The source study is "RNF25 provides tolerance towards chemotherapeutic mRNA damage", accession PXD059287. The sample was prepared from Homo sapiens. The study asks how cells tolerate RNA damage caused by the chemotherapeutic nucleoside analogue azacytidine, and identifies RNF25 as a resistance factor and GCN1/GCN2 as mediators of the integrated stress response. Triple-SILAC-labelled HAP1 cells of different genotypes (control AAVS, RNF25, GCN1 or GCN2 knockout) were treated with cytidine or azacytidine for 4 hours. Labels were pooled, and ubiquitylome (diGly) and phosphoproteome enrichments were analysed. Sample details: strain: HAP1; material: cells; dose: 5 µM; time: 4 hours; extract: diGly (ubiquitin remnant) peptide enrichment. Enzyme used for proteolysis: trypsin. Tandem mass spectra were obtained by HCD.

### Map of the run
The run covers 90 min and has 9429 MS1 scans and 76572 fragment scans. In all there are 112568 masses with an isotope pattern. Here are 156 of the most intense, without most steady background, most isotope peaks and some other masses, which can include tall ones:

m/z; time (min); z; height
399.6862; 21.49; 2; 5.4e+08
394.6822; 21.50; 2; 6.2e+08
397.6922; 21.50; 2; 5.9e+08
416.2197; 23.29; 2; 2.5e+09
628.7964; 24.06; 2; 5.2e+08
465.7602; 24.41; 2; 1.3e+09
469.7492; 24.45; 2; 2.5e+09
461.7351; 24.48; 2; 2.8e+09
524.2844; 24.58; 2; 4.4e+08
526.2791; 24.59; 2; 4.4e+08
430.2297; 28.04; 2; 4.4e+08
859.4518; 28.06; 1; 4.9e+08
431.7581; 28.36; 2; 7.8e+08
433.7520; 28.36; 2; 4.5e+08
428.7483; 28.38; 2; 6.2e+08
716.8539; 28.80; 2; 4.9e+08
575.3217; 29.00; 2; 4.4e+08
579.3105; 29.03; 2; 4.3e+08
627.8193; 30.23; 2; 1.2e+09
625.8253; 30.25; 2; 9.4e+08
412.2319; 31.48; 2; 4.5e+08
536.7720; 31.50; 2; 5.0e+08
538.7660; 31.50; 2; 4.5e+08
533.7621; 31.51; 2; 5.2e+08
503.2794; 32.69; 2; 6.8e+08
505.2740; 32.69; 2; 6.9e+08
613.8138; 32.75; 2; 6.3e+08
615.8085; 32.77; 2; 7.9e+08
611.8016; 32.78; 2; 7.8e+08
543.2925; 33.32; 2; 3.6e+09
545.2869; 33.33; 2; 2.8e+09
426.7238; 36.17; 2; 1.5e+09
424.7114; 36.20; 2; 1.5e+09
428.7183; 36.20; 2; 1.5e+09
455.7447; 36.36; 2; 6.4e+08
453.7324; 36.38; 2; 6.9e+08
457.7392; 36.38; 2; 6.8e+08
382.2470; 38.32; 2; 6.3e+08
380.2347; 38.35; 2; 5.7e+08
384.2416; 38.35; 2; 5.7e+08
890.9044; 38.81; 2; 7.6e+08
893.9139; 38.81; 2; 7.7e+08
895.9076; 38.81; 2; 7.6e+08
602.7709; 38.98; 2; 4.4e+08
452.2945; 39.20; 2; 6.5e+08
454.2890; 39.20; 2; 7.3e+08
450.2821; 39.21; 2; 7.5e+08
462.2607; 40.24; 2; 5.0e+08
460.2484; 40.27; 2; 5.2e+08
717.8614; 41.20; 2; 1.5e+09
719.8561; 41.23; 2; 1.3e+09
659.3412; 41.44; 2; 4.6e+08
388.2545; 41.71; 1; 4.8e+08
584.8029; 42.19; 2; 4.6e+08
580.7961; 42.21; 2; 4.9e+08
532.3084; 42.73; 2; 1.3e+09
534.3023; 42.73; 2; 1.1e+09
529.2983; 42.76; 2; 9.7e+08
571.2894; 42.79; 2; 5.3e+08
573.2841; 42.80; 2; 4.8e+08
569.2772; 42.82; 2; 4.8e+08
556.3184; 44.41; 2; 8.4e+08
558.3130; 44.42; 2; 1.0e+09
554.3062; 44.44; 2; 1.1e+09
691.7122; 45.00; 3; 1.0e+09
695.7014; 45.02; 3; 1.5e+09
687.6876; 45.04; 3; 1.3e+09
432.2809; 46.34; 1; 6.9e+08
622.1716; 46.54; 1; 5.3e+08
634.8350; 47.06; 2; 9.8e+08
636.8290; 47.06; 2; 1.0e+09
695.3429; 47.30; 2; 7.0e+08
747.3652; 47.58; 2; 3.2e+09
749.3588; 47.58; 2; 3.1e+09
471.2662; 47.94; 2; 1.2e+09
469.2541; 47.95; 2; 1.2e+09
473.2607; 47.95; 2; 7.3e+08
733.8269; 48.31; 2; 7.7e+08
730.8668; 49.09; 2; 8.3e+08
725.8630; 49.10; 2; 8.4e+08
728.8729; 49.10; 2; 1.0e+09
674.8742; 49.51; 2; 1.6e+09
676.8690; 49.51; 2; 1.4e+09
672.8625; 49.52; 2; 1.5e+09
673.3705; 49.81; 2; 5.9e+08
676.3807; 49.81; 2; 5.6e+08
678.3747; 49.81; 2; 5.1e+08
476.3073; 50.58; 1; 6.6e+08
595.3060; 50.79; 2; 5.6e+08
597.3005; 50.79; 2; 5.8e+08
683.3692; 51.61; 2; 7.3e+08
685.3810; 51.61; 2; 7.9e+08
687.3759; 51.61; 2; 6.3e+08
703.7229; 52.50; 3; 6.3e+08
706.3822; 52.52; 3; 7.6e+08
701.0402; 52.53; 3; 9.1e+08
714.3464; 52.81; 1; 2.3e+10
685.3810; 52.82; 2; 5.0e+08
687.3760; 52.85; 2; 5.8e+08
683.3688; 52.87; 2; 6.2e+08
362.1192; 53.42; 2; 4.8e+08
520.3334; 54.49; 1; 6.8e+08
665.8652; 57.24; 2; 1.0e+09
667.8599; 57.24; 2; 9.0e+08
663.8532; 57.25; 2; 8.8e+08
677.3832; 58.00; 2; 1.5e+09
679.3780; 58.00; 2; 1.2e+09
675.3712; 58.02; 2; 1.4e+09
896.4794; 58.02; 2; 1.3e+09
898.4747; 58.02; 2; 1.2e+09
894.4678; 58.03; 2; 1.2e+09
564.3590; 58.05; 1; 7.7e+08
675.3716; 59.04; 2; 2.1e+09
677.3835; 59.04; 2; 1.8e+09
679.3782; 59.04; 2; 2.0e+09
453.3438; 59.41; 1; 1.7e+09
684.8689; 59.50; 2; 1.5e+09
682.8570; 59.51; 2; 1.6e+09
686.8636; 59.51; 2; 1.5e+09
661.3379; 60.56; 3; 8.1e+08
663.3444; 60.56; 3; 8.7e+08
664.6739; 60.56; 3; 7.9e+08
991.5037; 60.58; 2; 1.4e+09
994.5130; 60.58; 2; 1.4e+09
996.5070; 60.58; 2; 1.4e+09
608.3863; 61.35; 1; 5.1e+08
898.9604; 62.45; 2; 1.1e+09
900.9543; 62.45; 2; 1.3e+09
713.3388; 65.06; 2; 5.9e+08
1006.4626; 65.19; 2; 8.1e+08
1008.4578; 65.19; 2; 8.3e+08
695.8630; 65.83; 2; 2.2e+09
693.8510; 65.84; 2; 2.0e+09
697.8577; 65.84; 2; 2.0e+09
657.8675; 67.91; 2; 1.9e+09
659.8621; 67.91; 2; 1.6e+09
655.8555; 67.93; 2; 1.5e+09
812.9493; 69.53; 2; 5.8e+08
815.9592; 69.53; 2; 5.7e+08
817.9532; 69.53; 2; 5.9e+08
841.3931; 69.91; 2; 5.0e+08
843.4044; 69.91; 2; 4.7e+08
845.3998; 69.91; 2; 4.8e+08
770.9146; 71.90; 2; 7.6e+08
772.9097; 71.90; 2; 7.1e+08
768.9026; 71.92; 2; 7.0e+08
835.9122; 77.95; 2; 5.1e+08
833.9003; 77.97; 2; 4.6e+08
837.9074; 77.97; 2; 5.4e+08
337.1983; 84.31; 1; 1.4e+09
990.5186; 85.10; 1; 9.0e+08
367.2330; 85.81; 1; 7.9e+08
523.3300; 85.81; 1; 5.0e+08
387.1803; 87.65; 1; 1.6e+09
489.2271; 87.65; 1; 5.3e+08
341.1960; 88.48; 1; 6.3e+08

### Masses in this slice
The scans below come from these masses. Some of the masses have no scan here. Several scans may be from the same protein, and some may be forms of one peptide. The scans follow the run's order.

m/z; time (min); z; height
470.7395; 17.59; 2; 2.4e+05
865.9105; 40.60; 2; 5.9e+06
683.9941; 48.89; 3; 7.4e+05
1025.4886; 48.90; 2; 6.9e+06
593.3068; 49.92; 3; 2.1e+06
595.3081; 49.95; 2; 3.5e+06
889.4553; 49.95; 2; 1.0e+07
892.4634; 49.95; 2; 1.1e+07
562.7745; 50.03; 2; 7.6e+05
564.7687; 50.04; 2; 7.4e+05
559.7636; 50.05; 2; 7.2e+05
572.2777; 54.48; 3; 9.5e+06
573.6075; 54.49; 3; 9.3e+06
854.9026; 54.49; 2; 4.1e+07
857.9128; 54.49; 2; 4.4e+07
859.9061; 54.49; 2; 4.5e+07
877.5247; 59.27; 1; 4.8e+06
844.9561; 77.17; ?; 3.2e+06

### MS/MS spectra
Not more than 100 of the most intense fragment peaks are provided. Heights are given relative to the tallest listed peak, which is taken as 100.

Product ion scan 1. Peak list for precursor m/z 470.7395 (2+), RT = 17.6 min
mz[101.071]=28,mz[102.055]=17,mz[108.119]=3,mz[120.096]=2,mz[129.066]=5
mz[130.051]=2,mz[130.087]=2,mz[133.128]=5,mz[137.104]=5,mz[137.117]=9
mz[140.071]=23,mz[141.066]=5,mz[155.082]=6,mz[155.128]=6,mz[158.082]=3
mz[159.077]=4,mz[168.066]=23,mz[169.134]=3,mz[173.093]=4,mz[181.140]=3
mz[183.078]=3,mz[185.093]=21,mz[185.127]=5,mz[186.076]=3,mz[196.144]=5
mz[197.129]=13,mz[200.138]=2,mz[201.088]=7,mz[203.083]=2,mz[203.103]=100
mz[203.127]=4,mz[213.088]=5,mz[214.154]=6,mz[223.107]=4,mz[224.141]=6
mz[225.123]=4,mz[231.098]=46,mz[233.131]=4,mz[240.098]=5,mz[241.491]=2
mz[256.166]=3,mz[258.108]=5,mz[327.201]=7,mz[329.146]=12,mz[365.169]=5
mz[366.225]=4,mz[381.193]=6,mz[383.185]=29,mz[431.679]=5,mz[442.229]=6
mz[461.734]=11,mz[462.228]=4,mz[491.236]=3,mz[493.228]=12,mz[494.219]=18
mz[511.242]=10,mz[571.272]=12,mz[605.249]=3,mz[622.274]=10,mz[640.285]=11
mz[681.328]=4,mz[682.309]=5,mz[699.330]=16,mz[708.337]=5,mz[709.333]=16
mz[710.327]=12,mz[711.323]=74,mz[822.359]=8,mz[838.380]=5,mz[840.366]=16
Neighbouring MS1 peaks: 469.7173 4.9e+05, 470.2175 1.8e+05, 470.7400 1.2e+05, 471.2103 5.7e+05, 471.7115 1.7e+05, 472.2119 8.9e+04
Fragment annotation: 185.127 -> y1 +R(+10.01); 256.166 -> y2 +A; 327.201 -> y3 +A; 442.229 -> y4 +D; 571.272 -> y5 +E; 699.330 -> y6 +Q; 682.309 -> y6-NH3; 224.141 -> b2-H2O; 225.123 -> b2-NH3; 101.071 -> a1; 214.154 -> a2; 461.734 -> p-H2O++; 462.228 -> p-NH3++; 102.055 -> immonium E
Peptide: QLQEDAAR(+10.01) (strong, 95%)
Protein: Spectrin beta chain, non-erythrocytic 1 (SPTBN1, Q01082)

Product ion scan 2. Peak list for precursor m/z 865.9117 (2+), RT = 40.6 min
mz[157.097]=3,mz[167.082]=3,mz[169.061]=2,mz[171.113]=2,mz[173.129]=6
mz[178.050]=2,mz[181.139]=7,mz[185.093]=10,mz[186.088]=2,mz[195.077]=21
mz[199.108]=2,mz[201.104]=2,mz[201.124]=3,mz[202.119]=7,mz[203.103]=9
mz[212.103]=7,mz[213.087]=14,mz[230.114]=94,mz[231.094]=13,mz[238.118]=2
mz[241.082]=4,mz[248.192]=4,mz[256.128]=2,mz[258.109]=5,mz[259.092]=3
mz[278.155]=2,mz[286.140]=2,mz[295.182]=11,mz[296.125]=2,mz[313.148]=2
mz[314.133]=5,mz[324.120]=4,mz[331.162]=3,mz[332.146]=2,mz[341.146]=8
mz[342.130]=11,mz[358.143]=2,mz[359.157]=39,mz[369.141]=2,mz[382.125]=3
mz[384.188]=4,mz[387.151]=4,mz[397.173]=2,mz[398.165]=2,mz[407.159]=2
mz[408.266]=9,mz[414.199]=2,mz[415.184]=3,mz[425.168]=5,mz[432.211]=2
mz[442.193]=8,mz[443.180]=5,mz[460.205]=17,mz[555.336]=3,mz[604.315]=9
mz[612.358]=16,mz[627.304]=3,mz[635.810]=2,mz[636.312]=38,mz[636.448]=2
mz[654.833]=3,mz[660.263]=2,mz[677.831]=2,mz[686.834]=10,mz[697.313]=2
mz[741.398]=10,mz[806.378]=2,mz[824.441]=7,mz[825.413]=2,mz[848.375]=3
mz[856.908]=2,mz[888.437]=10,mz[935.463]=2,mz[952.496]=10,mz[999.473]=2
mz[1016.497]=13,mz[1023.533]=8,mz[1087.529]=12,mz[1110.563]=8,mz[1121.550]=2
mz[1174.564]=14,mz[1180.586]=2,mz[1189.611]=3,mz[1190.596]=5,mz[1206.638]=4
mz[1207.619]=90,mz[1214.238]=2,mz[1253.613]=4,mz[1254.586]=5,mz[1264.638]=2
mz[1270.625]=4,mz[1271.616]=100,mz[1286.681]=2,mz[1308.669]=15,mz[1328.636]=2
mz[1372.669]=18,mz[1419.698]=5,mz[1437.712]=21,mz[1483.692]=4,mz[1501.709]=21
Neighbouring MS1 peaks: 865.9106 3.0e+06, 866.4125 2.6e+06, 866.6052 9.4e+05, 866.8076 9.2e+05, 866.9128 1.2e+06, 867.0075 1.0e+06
Fragment annotation: 181.139 -> y1 +R(+6.02); 295.182 -> y2 +N; 408.266 -> y3 +L; 555.336 -> y4 +F; 612.358 -> y5 +G; 741.398 -> y6 +E; 888.437 -> y7 +M(+15.99); 1016.497 -> y8 +Q; 1087.529 -> y9 +A; 1174.564 -> y10 +S; 1271.616 -> y11 +P; 636.312 -> y11++; 1372.669 -> y12 +T; 686.834 -> y12++; 1501.709 -> y13 +E; 230.114 -> b2 +TQ; 359.157 -> b3 +E; 460.205 -> b4 +T; 278.155 -> y2-NH3; 824.441 -> y7-CH4SO; 952.496 -> y8-CH4SO; 999.473 -> y8-NH3; 1023.533 -> y9-CH4SO; 1110.563 -> y10-CH4SO; 1207.619 -> y11-CH4SO; 1253.613 -> y11-H2O; 1254.586 -> y11-NH3; 604.315 -> y11-CH4SO++; 627.304 -> y11-H2O++; 1308.669 -> y12-CH4SO; 654.833 -> y12-CH4SO++; 677.831 -> y12-H2O++; 1437.712 -> y13-CH4SO; 1483.692 -> y13-H2O; 806.378 -> y14-H2O++; 212.103 -> b2-H2O; 213.087 -> b2-NH3; 341.146 -> b3-H2O; 342.130 -> b3-NH3; 442.193 -> b4-H2O; 443.180 -> b4-NH3; 697.313 -> b7-H2O; 202.119 -> a2; 331.162 -> a3; 432.211 -> a4; 856.908 -> p-H2O++; 157.097 -> PS-CO internal; 167.082 -> PS-H2O internal; 171.113 -> TP-CO internal; 185.093 -> PS internal; 199.108 -> TP internal; 238.118 -> PSA-H2O internal; 256.128 -> PSA internal; 258.109 -> QE internal; 286.140 -> TPS internal; 384.188 -> PSAQ internal; 415.184 -> ETPS internal; 660.263 -> PSAQM(+15.99)E internal
Peptide: TQETPSAQM(+15.99)EGFLNR(+6.02) (very strong, 99%)
Protein: Spectrin beta chain, non-erythrocytic 1 (SPTBN1, Q01082)

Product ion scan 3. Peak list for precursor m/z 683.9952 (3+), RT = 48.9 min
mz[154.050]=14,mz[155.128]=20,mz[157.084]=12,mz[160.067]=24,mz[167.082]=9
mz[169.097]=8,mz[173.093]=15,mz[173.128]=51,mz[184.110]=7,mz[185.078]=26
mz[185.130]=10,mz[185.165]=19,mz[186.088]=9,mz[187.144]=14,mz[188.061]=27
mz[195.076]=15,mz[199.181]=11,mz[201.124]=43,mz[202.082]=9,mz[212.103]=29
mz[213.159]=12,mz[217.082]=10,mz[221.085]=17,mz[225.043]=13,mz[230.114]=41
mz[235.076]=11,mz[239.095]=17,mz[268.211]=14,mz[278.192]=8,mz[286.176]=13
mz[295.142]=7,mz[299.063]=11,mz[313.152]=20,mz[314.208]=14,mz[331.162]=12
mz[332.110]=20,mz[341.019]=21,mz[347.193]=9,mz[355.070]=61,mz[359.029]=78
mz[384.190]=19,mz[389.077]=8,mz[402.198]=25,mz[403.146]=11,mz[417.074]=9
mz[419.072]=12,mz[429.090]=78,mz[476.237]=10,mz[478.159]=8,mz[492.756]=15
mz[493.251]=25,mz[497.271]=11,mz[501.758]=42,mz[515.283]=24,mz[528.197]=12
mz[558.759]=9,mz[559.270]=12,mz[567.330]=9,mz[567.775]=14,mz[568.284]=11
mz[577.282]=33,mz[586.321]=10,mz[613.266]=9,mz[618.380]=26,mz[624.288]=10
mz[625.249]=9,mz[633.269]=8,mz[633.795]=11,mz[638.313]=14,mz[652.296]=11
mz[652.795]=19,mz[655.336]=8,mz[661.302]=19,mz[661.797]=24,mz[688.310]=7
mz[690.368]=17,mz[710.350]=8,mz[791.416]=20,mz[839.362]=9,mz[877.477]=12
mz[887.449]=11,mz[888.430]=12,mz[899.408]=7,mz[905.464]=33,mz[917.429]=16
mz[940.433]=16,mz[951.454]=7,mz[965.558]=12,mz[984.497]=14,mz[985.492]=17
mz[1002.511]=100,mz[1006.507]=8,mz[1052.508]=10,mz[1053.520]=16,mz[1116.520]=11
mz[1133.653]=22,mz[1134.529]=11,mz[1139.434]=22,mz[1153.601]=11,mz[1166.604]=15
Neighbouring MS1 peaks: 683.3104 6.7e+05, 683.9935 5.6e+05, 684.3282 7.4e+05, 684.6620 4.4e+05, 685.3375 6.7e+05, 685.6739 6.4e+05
Fragment annotation: 347.193 -> y3 +AEK; 476.237 -> y4 +E; 577.282 -> y5 +T; 690.368 -> y6 +L; 791.416 -> y7 +T; 905.464 -> y8 +N; 1002.511 -> y9 +P; 501.758 -> y9++; 230.114 -> b2 +TQ; 331.162 -> b3 +T; 402.198 -> b4 +A; 515.283 -> b5 +I; 586.321 -> b6 +A; 917.429 -> b9 +SED; 559.270 -> y5-H2O; 887.449 -> y8-H2O; 888.430 -> y8-NH3; 984.497 -> y9-H2O; 985.492 -> y9-NH3; 492.756 -> y9-H2O++; 493.251 -> y9-NH3++; 1116.520 -> y10-NH3; 212.103 -> b2-H2O; 313.152 -> b3-H2O; 384.190 -> b4-H2O; 497.271 -> b5-H2O; 655.336 -> b7-H2O; 899.408 -> b9-H2O; 286.176 -> TAI internal; 332.110 -> SED internal; 403.146 -> ASED internal
Peptide: TQTAIASEDMPNTLTEAEK (very strong, 99%)
Protein: Spectrin beta chain, non-erythrocytic 1 (SPTBN1, Q01082)

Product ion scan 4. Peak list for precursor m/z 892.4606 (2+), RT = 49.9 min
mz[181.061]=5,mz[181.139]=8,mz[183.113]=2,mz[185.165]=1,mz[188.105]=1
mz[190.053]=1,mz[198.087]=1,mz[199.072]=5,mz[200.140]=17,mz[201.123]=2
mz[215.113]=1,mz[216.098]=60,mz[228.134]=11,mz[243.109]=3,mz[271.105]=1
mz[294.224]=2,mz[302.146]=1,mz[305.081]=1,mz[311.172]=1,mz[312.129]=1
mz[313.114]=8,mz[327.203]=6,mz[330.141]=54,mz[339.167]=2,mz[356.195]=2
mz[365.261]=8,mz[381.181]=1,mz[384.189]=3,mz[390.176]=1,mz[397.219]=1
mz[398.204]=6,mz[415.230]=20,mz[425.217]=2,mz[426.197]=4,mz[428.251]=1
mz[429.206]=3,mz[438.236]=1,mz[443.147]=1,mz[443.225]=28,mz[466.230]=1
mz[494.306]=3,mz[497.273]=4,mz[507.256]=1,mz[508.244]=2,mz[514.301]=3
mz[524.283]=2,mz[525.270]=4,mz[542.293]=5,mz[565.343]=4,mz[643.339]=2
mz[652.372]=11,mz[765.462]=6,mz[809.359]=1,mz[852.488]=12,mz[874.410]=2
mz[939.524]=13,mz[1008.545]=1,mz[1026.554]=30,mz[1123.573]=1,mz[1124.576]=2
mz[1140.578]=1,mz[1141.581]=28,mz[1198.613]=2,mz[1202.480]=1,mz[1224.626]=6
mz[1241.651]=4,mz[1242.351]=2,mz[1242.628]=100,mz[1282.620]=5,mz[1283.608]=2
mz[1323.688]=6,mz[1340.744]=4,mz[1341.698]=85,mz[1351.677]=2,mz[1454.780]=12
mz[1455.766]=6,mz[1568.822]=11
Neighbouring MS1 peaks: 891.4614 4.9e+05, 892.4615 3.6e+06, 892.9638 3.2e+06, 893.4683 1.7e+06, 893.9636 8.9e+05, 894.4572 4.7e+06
Fragment annotation: 181.139 -> y1 +R(+6.02); 294.224 -> y2 +I; 365.261 -> y3 +A; 494.306 -> y4 +E; 565.343 -> y5 +A; 652.372 -> y6 +S; 765.462 -> y7 +L; 852.488 -> y8 +S; 939.524 -> y9 +S; 1026.554 -> y10 +S; 1141.581 -> y11 +D; 1242.628 -> y12 +T; 1341.698 -> y13 +V; 1454.780 -> y14 +I; 1568.822 -> y15 +N; 216.098 -> b2 +SQ; 330.141 -> b3 +N; 443.225 -> b4 +I; 542.293 -> b5 +V; 643.339 -> b6 +T; 1008.545 -> y10-H2O; 1123.573 -> y11-H2O; 1224.626 -> y12-H2O; 1323.688 -> y13-H2O; 198.087 -> b2-H2O; 199.072 -> b2-NH3; 312.129 -> b3-H2O; 313.114 -> b3-NH3; 425.217 -> b4-H2O; 426.197 -> b4-NH3; 524.283 -> b5-H2O; 525.270 -> b5-NH3; 188.105 -> a2; 302.146 -> a3; 415.230 -> a4; 514.301 -> a5; 183.113 -> VT-H2O internal; 200.140 -> NI-CO internal; 201.123 -> VT internal; 215.113 -> QN-CO internal; 228.134 -> NI internal; 243.109 -> QN internal; 327.203 -> NIV internal; 356.195 -> QNI internal; 428.251 -> NIVT internal; 1124.576 -> y11-H2O 13C
Peptide: SQNIVTDSSSLSAEAIR(+6.02) (very strong, 99%)
Protein: Spectrin beta chain, non-erythrocytic 1 (SPTBN1, Q01082)

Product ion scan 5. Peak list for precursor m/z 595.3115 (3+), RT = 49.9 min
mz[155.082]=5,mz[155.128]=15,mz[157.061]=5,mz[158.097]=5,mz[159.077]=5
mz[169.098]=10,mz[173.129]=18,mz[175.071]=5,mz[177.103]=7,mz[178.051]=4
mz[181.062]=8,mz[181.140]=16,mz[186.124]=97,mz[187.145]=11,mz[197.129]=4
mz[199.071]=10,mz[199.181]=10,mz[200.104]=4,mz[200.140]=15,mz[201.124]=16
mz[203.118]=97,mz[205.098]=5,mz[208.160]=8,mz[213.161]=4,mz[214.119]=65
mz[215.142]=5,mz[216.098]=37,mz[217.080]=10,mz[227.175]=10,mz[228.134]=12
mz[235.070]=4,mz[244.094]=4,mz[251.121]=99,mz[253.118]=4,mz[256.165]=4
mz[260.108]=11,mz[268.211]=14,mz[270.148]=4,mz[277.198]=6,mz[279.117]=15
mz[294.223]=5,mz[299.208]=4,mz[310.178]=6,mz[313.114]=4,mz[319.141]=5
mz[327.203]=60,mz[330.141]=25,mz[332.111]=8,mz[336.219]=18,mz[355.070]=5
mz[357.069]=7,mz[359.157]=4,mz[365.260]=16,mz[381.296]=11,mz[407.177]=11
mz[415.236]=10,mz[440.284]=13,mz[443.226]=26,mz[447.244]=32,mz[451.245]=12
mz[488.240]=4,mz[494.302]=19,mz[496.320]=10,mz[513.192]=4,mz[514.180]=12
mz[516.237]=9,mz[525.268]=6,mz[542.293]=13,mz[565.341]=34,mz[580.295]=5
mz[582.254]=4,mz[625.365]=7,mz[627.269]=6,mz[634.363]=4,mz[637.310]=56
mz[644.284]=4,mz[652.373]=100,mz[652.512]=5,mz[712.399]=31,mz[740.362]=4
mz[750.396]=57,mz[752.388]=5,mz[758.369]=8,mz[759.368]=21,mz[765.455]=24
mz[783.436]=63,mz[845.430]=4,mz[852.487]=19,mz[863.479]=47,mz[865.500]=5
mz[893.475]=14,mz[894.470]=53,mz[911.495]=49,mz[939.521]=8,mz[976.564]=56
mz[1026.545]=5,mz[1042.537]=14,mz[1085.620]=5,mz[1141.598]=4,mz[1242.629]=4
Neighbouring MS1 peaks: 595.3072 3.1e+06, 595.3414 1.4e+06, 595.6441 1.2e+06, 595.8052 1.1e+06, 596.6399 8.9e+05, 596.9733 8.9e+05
Same neutral mass as scan 4, at another charge and at about the same time. Recurring here: scan 4's y4, y5, y6, y7, y8, y9, y10 and y12.
Fragment annotation: 181.140 -> y1 +R(+6.02); 294.223 -> y2 +I; 365.260 -> y3 +A; 494.302 -> y4 +E; 565.341 -> y5 +A; 652.373 -> y6 +S; 765.455 -> y7 +L; 852.487 -> y8 +S; 939.521 -> y9 +S; 1026.545 -> y10 +S; 1242.629 -> y12 +TD; 216.098 -> b2 +SQ; 330.141 -> b3 +N; 443.226 -> b4 +I; 542.293 -> b5 +V; 758.369 -> b7 +TD; 277.198 -> y2-NH3; 634.363 -> y6-H2O; 199.071 -> b2-NH3; 313.114 -> b3-NH3; 525.268 -> b5-NH3; 740.362 -> b7-H2O; 327.203 -> NIV internal; 359.157 -> SAEA internal
Peptide: SQNIVTDSSSLSAEAIR(+6.02) (very strong, 99%)
Protein: Spectrin beta chain, non-erythrocytic 1 (SPTBN1, Q01082)

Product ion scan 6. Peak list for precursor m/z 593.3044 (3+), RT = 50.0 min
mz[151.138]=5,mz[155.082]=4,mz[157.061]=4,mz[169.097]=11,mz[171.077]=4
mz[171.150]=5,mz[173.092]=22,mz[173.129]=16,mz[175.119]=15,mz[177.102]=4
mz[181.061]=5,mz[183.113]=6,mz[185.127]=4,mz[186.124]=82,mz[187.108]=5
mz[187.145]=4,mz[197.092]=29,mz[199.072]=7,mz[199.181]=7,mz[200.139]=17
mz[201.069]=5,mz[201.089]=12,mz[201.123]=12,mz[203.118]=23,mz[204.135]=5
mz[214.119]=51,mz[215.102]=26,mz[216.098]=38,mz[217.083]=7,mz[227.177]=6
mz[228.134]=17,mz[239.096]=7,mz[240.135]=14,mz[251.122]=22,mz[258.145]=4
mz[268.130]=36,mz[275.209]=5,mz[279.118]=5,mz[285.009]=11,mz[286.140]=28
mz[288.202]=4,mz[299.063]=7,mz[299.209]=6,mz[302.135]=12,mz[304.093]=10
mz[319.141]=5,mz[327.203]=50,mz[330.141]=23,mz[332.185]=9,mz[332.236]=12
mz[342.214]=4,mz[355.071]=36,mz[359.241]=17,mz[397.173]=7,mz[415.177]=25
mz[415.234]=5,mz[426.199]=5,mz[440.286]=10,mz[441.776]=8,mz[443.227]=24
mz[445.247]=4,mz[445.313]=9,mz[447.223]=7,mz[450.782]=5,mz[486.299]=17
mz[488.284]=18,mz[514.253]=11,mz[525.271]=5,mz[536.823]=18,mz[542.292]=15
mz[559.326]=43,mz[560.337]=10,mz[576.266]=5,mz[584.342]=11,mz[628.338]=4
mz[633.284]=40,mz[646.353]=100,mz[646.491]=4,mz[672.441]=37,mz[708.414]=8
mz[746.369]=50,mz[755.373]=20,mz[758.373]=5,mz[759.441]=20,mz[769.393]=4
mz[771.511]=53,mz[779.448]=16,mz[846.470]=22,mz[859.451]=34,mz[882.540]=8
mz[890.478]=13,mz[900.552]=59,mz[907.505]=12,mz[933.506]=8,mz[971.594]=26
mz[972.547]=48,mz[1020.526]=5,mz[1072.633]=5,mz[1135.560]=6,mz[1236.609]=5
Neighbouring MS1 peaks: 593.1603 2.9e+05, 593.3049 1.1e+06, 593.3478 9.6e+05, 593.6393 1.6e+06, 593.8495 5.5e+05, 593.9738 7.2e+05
Compared with scan 4, the neutral mass is about 6.02 Da lighter. Recurring here: that scan's b2, b3, b4 and b5. Moved by the same mass: scan 4's y1 to 175.119, y2 to 288.202, y3 to 359.241, y4 to 488.284, y5 to 559.326.
Fragment annotation: 175.119 -> y1 +R; 288.202 -> y2 +I; 359.241 -> y3 +A; 488.284 -> y4 +E; 559.326 -> y5 +A; 646.353 -> y6 +S; 759.441 -> y7 +L; 846.470 -> y8 +S; 933.506 -> y9 +S; 1020.526 -> y10 +S; 1135.560 -> y11 +D; 1236.609 -> y12 +T; 216.098 -> b2 +SQ; 330.141 -> b3 +N; 443.227 -> b4 +I; 542.292 -> b5 +V; 758.373 -> b7 +TD; 342.214 -> y3-NH3; 628.338 -> y6-H2O; 199.072 -> b2-NH3; 426.199 -> b4-NH3; 525.271 -> b5-NH3; 415.234 -> a4; 327.203 -> NIV internal
Peptide: SQNIVTDSSSLSAEAIR (very strong, 99%)
Protein: Spectrin beta chain, non-erythrocytic 1 (SPTBN1, Q01082)

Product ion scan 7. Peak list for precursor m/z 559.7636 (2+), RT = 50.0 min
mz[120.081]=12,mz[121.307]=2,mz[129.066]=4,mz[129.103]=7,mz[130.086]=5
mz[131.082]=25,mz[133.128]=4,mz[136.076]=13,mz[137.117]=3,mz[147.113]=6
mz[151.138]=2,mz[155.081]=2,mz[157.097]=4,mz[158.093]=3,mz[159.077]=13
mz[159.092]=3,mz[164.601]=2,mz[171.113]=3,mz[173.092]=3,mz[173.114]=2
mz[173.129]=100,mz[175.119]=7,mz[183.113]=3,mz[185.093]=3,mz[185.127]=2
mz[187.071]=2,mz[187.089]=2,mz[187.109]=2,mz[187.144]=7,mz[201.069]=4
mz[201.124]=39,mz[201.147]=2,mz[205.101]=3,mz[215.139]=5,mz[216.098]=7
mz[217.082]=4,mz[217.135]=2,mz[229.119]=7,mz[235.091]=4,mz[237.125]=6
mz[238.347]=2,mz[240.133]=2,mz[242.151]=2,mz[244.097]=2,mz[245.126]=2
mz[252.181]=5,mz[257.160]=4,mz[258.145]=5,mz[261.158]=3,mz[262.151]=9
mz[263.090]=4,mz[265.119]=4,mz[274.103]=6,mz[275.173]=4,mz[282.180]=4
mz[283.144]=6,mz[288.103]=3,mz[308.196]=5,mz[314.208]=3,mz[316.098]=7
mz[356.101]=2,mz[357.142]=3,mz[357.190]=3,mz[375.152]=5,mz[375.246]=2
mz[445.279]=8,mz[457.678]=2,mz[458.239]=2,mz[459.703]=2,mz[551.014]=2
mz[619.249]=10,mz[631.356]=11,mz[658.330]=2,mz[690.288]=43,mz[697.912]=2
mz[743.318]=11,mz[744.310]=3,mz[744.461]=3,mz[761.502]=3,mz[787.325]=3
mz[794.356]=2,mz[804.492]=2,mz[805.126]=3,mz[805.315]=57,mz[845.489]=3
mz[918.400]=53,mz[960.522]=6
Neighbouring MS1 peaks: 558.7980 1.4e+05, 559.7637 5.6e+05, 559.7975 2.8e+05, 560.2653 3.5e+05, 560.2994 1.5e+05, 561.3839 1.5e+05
Fragment annotation: 175.119 -> y1 +R; 262.151 -> y2 +S; 619.249 -> y4 +C[+125.0477]E; 690.288 -> y5 +A; 805.315 -> y6 +D; 918.400 -> y7 +L; 459.703 -> y7++; 201.124 -> b2 +SL; 314.208 -> b3 +L; 158.093 -> y1-NH3; 245.126 -> y2-NH3; 183.113 -> b2-H2O; 173.129 -> a2; 187.071 -> DA internal; 217.082 -> ES internal; 229.119 -> LD internal
Peptide: SLLDAC[+125.0477]ESR (strong, 90%)
Protein: Spectrin beta chain, non-erythrocytic 1 (SPTBN1, Q01082)
Further peaks fit a co-eluting peptide: SADTLWGIQK [z=2] - 147.113 -> y1; 159.077 -> b2; 274.103 -> b3; 275.173 -> y2; 375.152 -> b4; 445.279 -> y4; 631.356 -> y5; 845.489 -> y7; 960.522 -> y8

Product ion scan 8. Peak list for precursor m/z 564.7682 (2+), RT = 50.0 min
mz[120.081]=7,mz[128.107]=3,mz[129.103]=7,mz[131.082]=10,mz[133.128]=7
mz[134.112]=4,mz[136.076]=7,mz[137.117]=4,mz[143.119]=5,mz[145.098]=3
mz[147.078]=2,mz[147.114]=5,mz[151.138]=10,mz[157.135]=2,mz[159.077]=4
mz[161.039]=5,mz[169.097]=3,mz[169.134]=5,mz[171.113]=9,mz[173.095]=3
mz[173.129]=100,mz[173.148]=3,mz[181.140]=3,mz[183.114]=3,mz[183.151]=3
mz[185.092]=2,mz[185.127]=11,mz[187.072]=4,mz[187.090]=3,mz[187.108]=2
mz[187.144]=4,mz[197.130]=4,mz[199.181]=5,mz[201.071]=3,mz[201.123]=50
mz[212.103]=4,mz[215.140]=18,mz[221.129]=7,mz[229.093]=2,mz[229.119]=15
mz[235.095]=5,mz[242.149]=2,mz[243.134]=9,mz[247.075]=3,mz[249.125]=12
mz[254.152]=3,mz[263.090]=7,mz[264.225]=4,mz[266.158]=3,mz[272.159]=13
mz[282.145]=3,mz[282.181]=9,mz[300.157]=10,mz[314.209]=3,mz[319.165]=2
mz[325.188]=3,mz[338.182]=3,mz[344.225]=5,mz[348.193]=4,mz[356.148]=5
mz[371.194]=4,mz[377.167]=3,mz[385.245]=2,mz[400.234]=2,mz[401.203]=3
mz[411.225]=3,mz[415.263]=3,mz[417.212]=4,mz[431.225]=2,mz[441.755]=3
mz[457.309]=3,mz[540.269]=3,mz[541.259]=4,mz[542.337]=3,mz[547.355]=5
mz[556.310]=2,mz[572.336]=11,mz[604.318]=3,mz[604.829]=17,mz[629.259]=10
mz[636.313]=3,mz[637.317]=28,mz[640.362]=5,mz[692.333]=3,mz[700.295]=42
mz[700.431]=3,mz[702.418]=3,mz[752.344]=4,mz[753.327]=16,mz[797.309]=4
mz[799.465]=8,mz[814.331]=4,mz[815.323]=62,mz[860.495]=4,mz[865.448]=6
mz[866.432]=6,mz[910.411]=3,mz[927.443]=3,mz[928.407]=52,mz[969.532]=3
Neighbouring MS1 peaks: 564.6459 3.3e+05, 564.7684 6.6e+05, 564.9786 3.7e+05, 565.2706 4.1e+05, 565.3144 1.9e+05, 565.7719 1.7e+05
Against scan 7, this peptide measures about 10.01 Da heavier. Shared peaks include scan 7's b2 and b3. Moved by the same mass: that scan's y1 to 185.127, y2 to 272.159, y4 to 629.259, y5 to 700.295, y6 to 815.323.
Fragment annotation: 185.127 -> y1 +R[+10.0083]; 272.159 -> y2 +S; 401.203 -> y3 +E; 629.259 -> y4 +C[+125.0477]; 700.295 -> y5 +A; 815.323 -> y6 +D; 928.407 -> y7 +L; 201.123 -> b2 +SL; 314.209 -> b3 +L; 254.152 -> y2-H2O; 797.309 -> y6-H2O; 183.114 -> b2-H2O; 411.225 -> b4-H2O; 173.129 -> a2; 159.077 -> DA-CO internal; 187.072 -> DA internal; 229.119 -> LD internal; 300.157 -> LDA internal
Peptide: SLLDAC[+125.0477]ESR[+10.0083] (strong, 90%)
Protein: Spectrin beta chain, non-erythrocytic 1 (SPTBN1, Q01082)

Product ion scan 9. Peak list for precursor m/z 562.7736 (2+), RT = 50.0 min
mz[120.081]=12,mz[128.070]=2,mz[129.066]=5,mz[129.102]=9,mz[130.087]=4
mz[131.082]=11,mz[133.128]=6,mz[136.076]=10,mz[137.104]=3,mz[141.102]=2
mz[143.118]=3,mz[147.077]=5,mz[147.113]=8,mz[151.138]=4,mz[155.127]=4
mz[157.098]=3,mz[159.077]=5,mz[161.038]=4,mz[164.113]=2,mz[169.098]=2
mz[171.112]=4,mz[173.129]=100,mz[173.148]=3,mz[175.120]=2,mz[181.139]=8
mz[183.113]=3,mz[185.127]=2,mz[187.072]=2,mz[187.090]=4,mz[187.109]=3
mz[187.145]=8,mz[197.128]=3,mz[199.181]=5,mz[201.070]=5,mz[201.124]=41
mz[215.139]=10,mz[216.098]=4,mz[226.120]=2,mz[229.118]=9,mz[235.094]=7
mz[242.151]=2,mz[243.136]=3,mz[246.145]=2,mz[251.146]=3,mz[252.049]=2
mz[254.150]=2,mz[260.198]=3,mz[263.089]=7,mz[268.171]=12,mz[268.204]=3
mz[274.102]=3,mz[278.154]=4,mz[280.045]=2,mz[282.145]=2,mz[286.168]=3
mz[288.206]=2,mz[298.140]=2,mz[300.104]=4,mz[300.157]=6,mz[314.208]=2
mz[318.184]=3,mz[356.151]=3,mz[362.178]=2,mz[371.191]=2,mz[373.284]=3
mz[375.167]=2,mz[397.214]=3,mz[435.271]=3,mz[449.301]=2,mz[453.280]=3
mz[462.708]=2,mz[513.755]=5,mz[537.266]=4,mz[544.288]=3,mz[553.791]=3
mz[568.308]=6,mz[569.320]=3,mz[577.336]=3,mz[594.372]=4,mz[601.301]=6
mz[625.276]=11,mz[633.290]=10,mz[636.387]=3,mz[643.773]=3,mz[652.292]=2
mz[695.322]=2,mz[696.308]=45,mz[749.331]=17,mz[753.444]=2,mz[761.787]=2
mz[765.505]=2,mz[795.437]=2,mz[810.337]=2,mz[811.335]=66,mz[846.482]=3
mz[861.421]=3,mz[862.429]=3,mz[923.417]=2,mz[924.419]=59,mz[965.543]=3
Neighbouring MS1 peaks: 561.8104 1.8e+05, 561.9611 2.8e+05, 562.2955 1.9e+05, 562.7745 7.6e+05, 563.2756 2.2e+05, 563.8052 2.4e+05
Compared with scan 7, this peptide measures about 6.02 Da heavier. Shared peaks include scan 7's b2 and b3. Shifted by that mass: that scan's y1 to 181.139, y2 to 268.171, y4 to 625.276, y5 to 696.308, y6 to 811.335.
Fragment annotation: 181.139 -> y1 +R[+6.0201]; 268.171 -> y2 +S; 397.214 -> y3 +E; 625.276 -> y4 +C[+125.0477]; 696.308 -> y5 +A; 811.335 -> y6 +D; 924.419 -> y7 +L; 462.708 -> y7++; 201.124 -> b2 +SL; 314.208 -> b3 +L; 164.113 -> y1-NH3; 251.146 -> y2-NH3; 183.113 -> b2-H2O; 173.129 -> a2; 159.077 -> DA-CO internal; 187.072 -> DA internal; 229.118 -> LD internal; 300.104 -> AC[+125.0477] internal; 300.157 -> LDA internal
Peptide: SLLDAC[+125.0477]ESR[+6.0201] (strong, 90%)
Protein: Spectrin beta chain, non-erythrocytic 1 (SPTBN1, Q01082)

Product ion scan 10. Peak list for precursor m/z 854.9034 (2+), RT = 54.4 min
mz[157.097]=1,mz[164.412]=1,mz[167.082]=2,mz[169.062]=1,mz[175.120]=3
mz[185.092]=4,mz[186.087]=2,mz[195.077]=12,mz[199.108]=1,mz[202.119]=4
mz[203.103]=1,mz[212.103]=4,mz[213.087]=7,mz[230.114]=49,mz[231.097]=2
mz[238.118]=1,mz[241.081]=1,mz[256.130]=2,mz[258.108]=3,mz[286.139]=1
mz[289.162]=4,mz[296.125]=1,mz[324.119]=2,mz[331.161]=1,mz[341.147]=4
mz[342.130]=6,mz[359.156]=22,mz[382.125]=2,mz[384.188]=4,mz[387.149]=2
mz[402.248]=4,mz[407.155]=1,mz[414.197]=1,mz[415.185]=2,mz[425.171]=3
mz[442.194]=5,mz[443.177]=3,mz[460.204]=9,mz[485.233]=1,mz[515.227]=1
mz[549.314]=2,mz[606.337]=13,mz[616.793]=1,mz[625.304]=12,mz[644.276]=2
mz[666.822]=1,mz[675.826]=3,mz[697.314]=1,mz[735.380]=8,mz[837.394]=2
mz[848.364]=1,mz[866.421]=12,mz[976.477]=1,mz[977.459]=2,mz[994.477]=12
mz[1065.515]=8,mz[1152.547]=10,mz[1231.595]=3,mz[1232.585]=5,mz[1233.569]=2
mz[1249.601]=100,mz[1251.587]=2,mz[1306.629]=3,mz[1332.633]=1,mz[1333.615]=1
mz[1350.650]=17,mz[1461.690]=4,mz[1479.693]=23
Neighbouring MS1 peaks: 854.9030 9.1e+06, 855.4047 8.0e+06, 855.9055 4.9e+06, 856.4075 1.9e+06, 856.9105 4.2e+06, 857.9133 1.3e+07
Against scan 2, the neutral mass is about 22.02 Da lighter. The peaks in common include that scan's b2, b3 and b4. Shifted by that mass: that scan's y7 to 866.421, y8 to 994.477, y9 to 1065.515, y10 to 1152.547, y11 to 1249.601.
Fragment annotation: 175.120 -> y1 +R; 289.162 -> y2 +N; 402.248 -> y3 +L; 549.314 -> y4 +F; 606.337 -> y5 +G; 735.380 -> y6 +E; 866.421 -> y7 +M; 994.477 -> y8 +Q; 1065.515 -> y9 +A; 1152.547 -> y10 +S; 1249.601 -> y11 +P; 625.304 -> y11++; 1350.650 -> y12 +T; 675.826 -> y12++; 1479.693 -> y13 +E; 230.114 -> b2 +TQ; 359.156 -> b3 +E; 460.204 -> b4 +T; 976.477 -> y8-H2O; 977.459 -> y8-NH3; 1231.595 -> y11-H2O; 1232.585 -> y11-NH3; 616.793 -> y11-NH3++; 1332.633 -> y12-H2O; 1333.615 -> y12-NH3; 666.822 -> y12-H2O++; 1461.690 -> y13-H2O; 212.103 -> b2-H2O; 213.087 -> b2-NH3; 341.147 -> b3-H2O; 342.130 -> b3-NH3; 442.194 -> b4-H2O; 443.177 -> b4-NH3; 697.314 -> b7-H2O; 202.119 -> a2; 331.161 -> a3; 157.097 -> PS-CO internal; 167.082 -> PS-H2O internal; 185.092 -> PS internal; 199.108 -> TP internal; 203.103 -> ET-CO internal; 231.097 -> ET internal; 238.118 -> PSA-H2O internal; 256.130 -> PSA internal; 258.108 -> QE internal; 286.139 -> TPS internal; 384.188 -> PSAQ internal; 415.185 -> ETPS internal; 515.227 -> PSAQM internal; 644.276 -> PSAQME internal
Peptide: TQETPSAQMEGFLNR (very strong, 99%)
Protein: Spectrin beta chain, non-erythrocytic 1 (SPTBN1, Q01082)

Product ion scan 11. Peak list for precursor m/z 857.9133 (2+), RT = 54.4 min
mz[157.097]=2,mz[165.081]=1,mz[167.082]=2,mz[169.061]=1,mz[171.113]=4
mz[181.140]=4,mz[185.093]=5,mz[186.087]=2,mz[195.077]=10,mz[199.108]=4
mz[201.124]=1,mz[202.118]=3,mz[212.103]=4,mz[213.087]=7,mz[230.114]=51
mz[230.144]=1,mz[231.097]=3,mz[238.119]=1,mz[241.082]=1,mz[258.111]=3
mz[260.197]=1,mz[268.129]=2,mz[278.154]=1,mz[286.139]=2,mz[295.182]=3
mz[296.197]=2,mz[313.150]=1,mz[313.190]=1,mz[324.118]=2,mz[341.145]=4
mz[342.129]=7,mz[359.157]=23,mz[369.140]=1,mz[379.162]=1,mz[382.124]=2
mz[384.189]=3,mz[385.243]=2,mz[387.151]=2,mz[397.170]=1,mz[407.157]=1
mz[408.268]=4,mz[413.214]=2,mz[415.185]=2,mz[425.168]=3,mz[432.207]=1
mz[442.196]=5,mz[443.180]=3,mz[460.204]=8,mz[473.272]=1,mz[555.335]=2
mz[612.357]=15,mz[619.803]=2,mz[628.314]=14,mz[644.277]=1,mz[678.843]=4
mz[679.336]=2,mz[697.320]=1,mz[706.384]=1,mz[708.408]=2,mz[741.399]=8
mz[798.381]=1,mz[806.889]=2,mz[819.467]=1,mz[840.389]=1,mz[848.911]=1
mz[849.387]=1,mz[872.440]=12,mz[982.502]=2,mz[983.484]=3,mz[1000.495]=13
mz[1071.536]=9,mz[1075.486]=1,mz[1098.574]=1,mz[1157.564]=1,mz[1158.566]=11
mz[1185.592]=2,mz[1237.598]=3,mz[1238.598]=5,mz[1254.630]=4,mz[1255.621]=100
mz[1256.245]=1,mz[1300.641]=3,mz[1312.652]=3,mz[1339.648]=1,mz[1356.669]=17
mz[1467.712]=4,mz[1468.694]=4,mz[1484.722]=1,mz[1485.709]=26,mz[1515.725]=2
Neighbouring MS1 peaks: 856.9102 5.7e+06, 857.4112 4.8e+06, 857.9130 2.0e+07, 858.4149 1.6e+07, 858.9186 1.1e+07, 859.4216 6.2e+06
Relative to scan 10, this peptide measures about 6.02 Da heavier. Shared peaks include that scan's b2, b3 and b4. Moved by the same mass: scan 10's y1 to 181.140, y2 to 295.182, y3 to 408.268, y4 to 555.335, y5 to 612.357.
Fragment annotation: 181.140 -> y1 +R(+6.02); 295.182 -> y2 +N; 408.268 -> y3 +L; 555.335 -> y4 +F; 612.357 -> y5 +G; 741.399 -> y6 +E; 872.440 -> y7 +M; 1000.495 -> y8 +Q; 1071.536 -> y9 +A; 1158.566 -> y10 +S; 1255.621 -> y11 +P; 628.314 -> y11++; 1356.669 -> y12 +T; 678.843 -> y12++; 1485.709 -> y13 +E; 230.114 -> b2 +TQ; 359.157 -> b3 +E; 460.204 -> b4 +T; 278.154 -> y2-NH3; 1238.598 -> y11-NH3; 619.803 -> y11-NH3++; 1339.648 -> y12-NH3; 1467.712 -> y13-H2O; 1468.694 -> y13-NH3; 798.381 -> y14-H2O++; 212.103 -> b2-H2O; 213.087 -> b2-NH3; 341.145 -> b3-H2O; 342.129 -> b3-NH3; 442.196 -> b4-H2O; 443.180 -> b4-NH3; 697.320 -> b7-H2O; 202.118 -> a2; 432.207 -> a4; 848.911 -> p-H2O++; 157.097 -> PS-CO internal; 167.082 -> PS-H2O internal; 171.113 -> TP-CO internal; 185.093 -> PS internal; 199.108 -> TP internal; 231.097 -> ET internal; 258.111 -> QE internal; 268.129 -> TPS-H2O internal; 286.139 -> TPS internal; 384.189 -> PSAQ internal; 415.185 -> ETPS internal
Peptide: TQETPSAQMEGFLNR(+6.02) (very strong, 99%)
Protein: Spectrin beta chain, non-erythrocytic 1 (SPTBN1, Q01082)

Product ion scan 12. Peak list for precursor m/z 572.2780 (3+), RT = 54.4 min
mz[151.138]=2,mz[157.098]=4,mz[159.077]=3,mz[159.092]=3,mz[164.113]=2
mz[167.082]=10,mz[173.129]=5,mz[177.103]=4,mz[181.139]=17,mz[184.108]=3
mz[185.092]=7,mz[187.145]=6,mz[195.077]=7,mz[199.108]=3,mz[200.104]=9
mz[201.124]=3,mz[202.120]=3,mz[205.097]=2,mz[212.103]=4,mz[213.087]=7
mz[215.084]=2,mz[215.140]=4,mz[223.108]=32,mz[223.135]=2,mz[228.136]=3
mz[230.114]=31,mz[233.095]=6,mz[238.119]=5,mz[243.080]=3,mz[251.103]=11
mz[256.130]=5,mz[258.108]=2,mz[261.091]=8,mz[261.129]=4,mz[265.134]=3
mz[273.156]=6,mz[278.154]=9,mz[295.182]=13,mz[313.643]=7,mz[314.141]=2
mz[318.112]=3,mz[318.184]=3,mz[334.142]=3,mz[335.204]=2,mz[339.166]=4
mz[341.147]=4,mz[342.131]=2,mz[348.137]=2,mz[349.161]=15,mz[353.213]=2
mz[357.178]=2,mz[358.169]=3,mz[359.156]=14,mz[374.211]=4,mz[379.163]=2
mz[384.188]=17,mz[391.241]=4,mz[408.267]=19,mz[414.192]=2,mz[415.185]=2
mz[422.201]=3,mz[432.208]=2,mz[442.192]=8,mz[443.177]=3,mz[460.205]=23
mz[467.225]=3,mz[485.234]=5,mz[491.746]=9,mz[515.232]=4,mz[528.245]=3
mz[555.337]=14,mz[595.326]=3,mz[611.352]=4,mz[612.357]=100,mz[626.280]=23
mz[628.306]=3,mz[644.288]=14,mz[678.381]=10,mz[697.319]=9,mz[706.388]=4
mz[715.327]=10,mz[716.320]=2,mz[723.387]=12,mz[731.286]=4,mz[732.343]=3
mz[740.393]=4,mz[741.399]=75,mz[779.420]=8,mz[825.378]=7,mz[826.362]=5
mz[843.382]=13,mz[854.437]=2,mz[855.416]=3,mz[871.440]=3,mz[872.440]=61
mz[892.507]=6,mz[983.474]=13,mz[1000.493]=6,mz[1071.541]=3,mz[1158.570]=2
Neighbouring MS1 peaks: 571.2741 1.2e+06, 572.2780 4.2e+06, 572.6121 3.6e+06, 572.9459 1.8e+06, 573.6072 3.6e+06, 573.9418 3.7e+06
Same neutral mass as scan 11, in a different charge state and at about the same time. Recurring here: scan 11's y3, y4, y5, y6, y7, y8, y9 and y10.
Fragment annotation: 181.139 -> y1 +R(+6.02); 295.182 -> y2 +N; 408.267 -> y3 +L; 555.337 -> y4 +F; 612.357 -> y5 +G; 741.399 -> y6 +E; 872.440 -> y7 +M; 1000.493 -> y8 +Q; 1071.541 -> y9 +A; 1158.570 -> y10 +S; 230.114 -> b2 +TQ; 359.156 -> b3 +E; 460.205 -> b4 +T; 644.288 -> b6 +PS; 715.327 -> b7 +A; 843.382 -> b8 +Q; 164.113 -> y1-NH3; 278.154 -> y2-NH3; 391.241 -> y3-NH3; 595.326 -> y5-NH3; 723.387 -> y6-H2O; 854.437 -> y7-H2O; 855.416 -> y7-NH3; 983.474 -> y8-NH3; 491.746 -> y8-H2O++; 212.103 -> b2-H2O; 213.087 -> b2-NH3; 341.147 -> b3-H2O; 342.131 -> b3-NH3; 442.192 -> b4-H2O; 443.177 -> b4-NH3; 626.280 -> b6-H2O; 697.319 -> b7-H2O; 825.378 -> b8-H2O; 826.362 -> b8-NH3; 202.120 -> a2; 432.208 -> a4; 157.098 -> PS-CO internal; 159.077 -> SA internal; 167.082 -> PS-H2O internal; 177.103 -> GF-CO internal; 185.092 -> PS internal; 199.108 -> TP internal; 200.104 -> AQ internal; 205.097 -> GF internal; 228.136 -> LN internal; 233.095 -> ME-CO internal; 238.119 -> PSA-H2O internal; 243.080 -> ME-H2O internal; 256.130 -> PSA internal; 258.108 -> QE internal; 261.091 -> ME internal; 318.112 -> MEG internal; 318.184 -> GFL internal; 334.142 -> EGF internal; 357.178 -> TPSA internal; 384.188 -> PSAQ internal; 415.185 -> ETPS internal; 515.232 -> PSAQM internal
Peptide: TQETPSAQMEGFLNR(+6.02) (very strong, 99%)
Protein: Spectrin beta chain, non-erythrocytic 1 (SPTBN1, Q01082)

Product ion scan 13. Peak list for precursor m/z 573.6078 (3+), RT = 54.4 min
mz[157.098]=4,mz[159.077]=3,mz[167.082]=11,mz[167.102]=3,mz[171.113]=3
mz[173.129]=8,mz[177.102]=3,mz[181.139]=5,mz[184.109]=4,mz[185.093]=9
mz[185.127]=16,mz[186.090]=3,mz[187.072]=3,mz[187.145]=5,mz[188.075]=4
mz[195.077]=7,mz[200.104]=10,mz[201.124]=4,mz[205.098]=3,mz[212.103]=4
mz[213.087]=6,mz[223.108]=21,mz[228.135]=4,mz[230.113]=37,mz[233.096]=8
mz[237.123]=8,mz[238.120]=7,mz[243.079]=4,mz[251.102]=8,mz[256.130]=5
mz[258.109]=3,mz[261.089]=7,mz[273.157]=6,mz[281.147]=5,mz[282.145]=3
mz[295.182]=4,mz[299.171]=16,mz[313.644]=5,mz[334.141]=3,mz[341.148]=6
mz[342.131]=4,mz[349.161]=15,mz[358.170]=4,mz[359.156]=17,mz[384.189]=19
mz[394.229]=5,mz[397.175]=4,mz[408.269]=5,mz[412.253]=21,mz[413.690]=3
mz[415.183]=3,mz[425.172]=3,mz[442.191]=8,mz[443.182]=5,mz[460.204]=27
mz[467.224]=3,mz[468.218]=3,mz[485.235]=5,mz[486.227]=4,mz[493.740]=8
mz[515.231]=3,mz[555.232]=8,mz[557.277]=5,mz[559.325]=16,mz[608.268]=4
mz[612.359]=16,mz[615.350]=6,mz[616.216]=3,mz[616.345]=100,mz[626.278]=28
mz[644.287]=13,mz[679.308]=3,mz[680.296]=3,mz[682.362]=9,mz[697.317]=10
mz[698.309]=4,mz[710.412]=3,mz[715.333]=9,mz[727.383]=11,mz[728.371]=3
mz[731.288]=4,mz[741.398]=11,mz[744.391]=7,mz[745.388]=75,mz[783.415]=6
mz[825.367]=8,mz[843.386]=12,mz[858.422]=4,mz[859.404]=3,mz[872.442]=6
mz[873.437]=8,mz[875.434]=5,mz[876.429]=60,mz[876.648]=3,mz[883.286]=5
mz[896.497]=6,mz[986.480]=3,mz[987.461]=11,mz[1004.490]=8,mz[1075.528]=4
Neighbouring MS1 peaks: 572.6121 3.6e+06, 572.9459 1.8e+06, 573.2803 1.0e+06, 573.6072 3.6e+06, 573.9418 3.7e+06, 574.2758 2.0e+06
Relative to scan 10, this peptide measures about 10.01 Da heavier. Recurring here: scan 10's b2, b3 and b4. Moved by the same mass: scan 10's y1 to 185.127, y2 to 299.171, y3 to 412.253, y4 to 559.325, y5 to 616.345.
Fragment annotation: 185.127 -> y1 +R(+10.01); 299.171 -> y2 +N; 412.253 -> y3 +L; 559.325 -> y4 +F; 616.345 -> y5 +G; 745.388 -> y6 +E; 876.429 -> y7 +M; 1004.490 -> y8 +Q; 1075.528 -> y9 +A; 230.113 -> b2 +TQ; 359.156 -> b3 +E; 460.204 -> b4 +T; 644.287 -> b6 +PS; 715.333 -> b7 +A; 843.386 -> b8 +Q; 282.145 -> y2-NH3; 727.383 -> y6-H2O; 858.422 -> y7-H2O; 859.404 -> y7-NH3; 986.480 -> y8-H2O; 987.461 -> y8-NH3; 493.740 -> y8-H2O++; 212.103 -> b2-H2O; 213.087 -> b2-NH3; 341.148 -> b3-H2O; 342.131 -> b3-NH3; 442.191 -> b4-H2O; 443.182 -> b4-NH3; 626.278 -> b6-H2O; 697.317 -> b7-H2O; 825.367 -> b8-H2O; 157.098 -> PS-CO internal; 159.077 -> SA internal; 167.082 -> PS-H2O internal; 177.102 -> GF-CO internal; 185.093 -> PS internal; 187.072 -> EG internal; 200.104 -> AQ internal; 205.098 -> GF internal; 228.135 -> LN internal; 233.096 -> ME-CO internal; 238.120 -> PSA-H2O internal; 243.079 -> ME-H2O internal; 256.130 -> PSA internal; 258.109 -> QE internal; 261.089 -> ME internal; 334.141 -> EGF internal; 384.189 -> PSAQ internal; 415.183 -> ETPS internal; 515.231 -> PSAQM internal
Peptide: TQETPSAQMEGFLNR(+10.01) (very strong, 99%)
Protein: Spectrin beta chain, non-erythrocytic 1 (SPTBN1, Q01082)

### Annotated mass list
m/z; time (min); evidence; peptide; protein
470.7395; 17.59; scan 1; QLQEDAAR(+10.01); SPTBN1
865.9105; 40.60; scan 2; TQETPSAQM(+15.99)EGFLNR(+6.02); SPTBN1
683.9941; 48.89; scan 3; TQTAIASEDMPNTLTEAEK; SPTBN1
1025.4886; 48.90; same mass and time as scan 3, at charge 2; TQTAIASEDMPNTLTEAEK; SPTBN1
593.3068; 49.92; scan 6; SQNIVTDSSSLSAEAIR; SPTBN1
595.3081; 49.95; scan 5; SQNIVTDSSSLSAEAIR(+6.02); SPTBN1
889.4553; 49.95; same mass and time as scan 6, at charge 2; SQNIVTDSSSLSAEAIR; SPTBN1
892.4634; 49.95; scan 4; SQNIVTDSSSLSAEAIR(+6.02); SPTBN1
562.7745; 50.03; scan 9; SLLDAC[+125.0477]ESR[+6.0201]; SPTBN1
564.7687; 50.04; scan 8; SLLDAC[+125.0477]ESR[+10.0083]; SPTBN1
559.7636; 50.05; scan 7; SLLDAC[+125.0477]ESR; SPTBN1
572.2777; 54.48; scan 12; TQETPSAQMEGFLNR(+6.02); SPTBN1
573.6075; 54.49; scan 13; TQETPSAQMEGFLNR(+10.01); SPTBN1
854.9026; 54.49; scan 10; TQETPSAQMEGFLNR; SPTBN1
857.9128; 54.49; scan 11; TQETPSAQMEGFLNR(+6.02); SPTBN1
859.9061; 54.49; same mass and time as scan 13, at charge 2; TQETPSAQMEGFLNR(+10.01); SPTBN1
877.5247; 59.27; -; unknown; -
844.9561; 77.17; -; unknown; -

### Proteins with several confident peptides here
- Scans 1, 2, 3, 4, 5, 6, 7, 8, 9, 10, 11, 12 and 13: 5 peptides of Spectrin beta chain, non-erythrocytic 1 (SPTBN1, Q01082). These scans cover residues 1081-1099, 1548-1564, 1862-1869, 1895-1903 and 2192-2206 of its 2364 residues.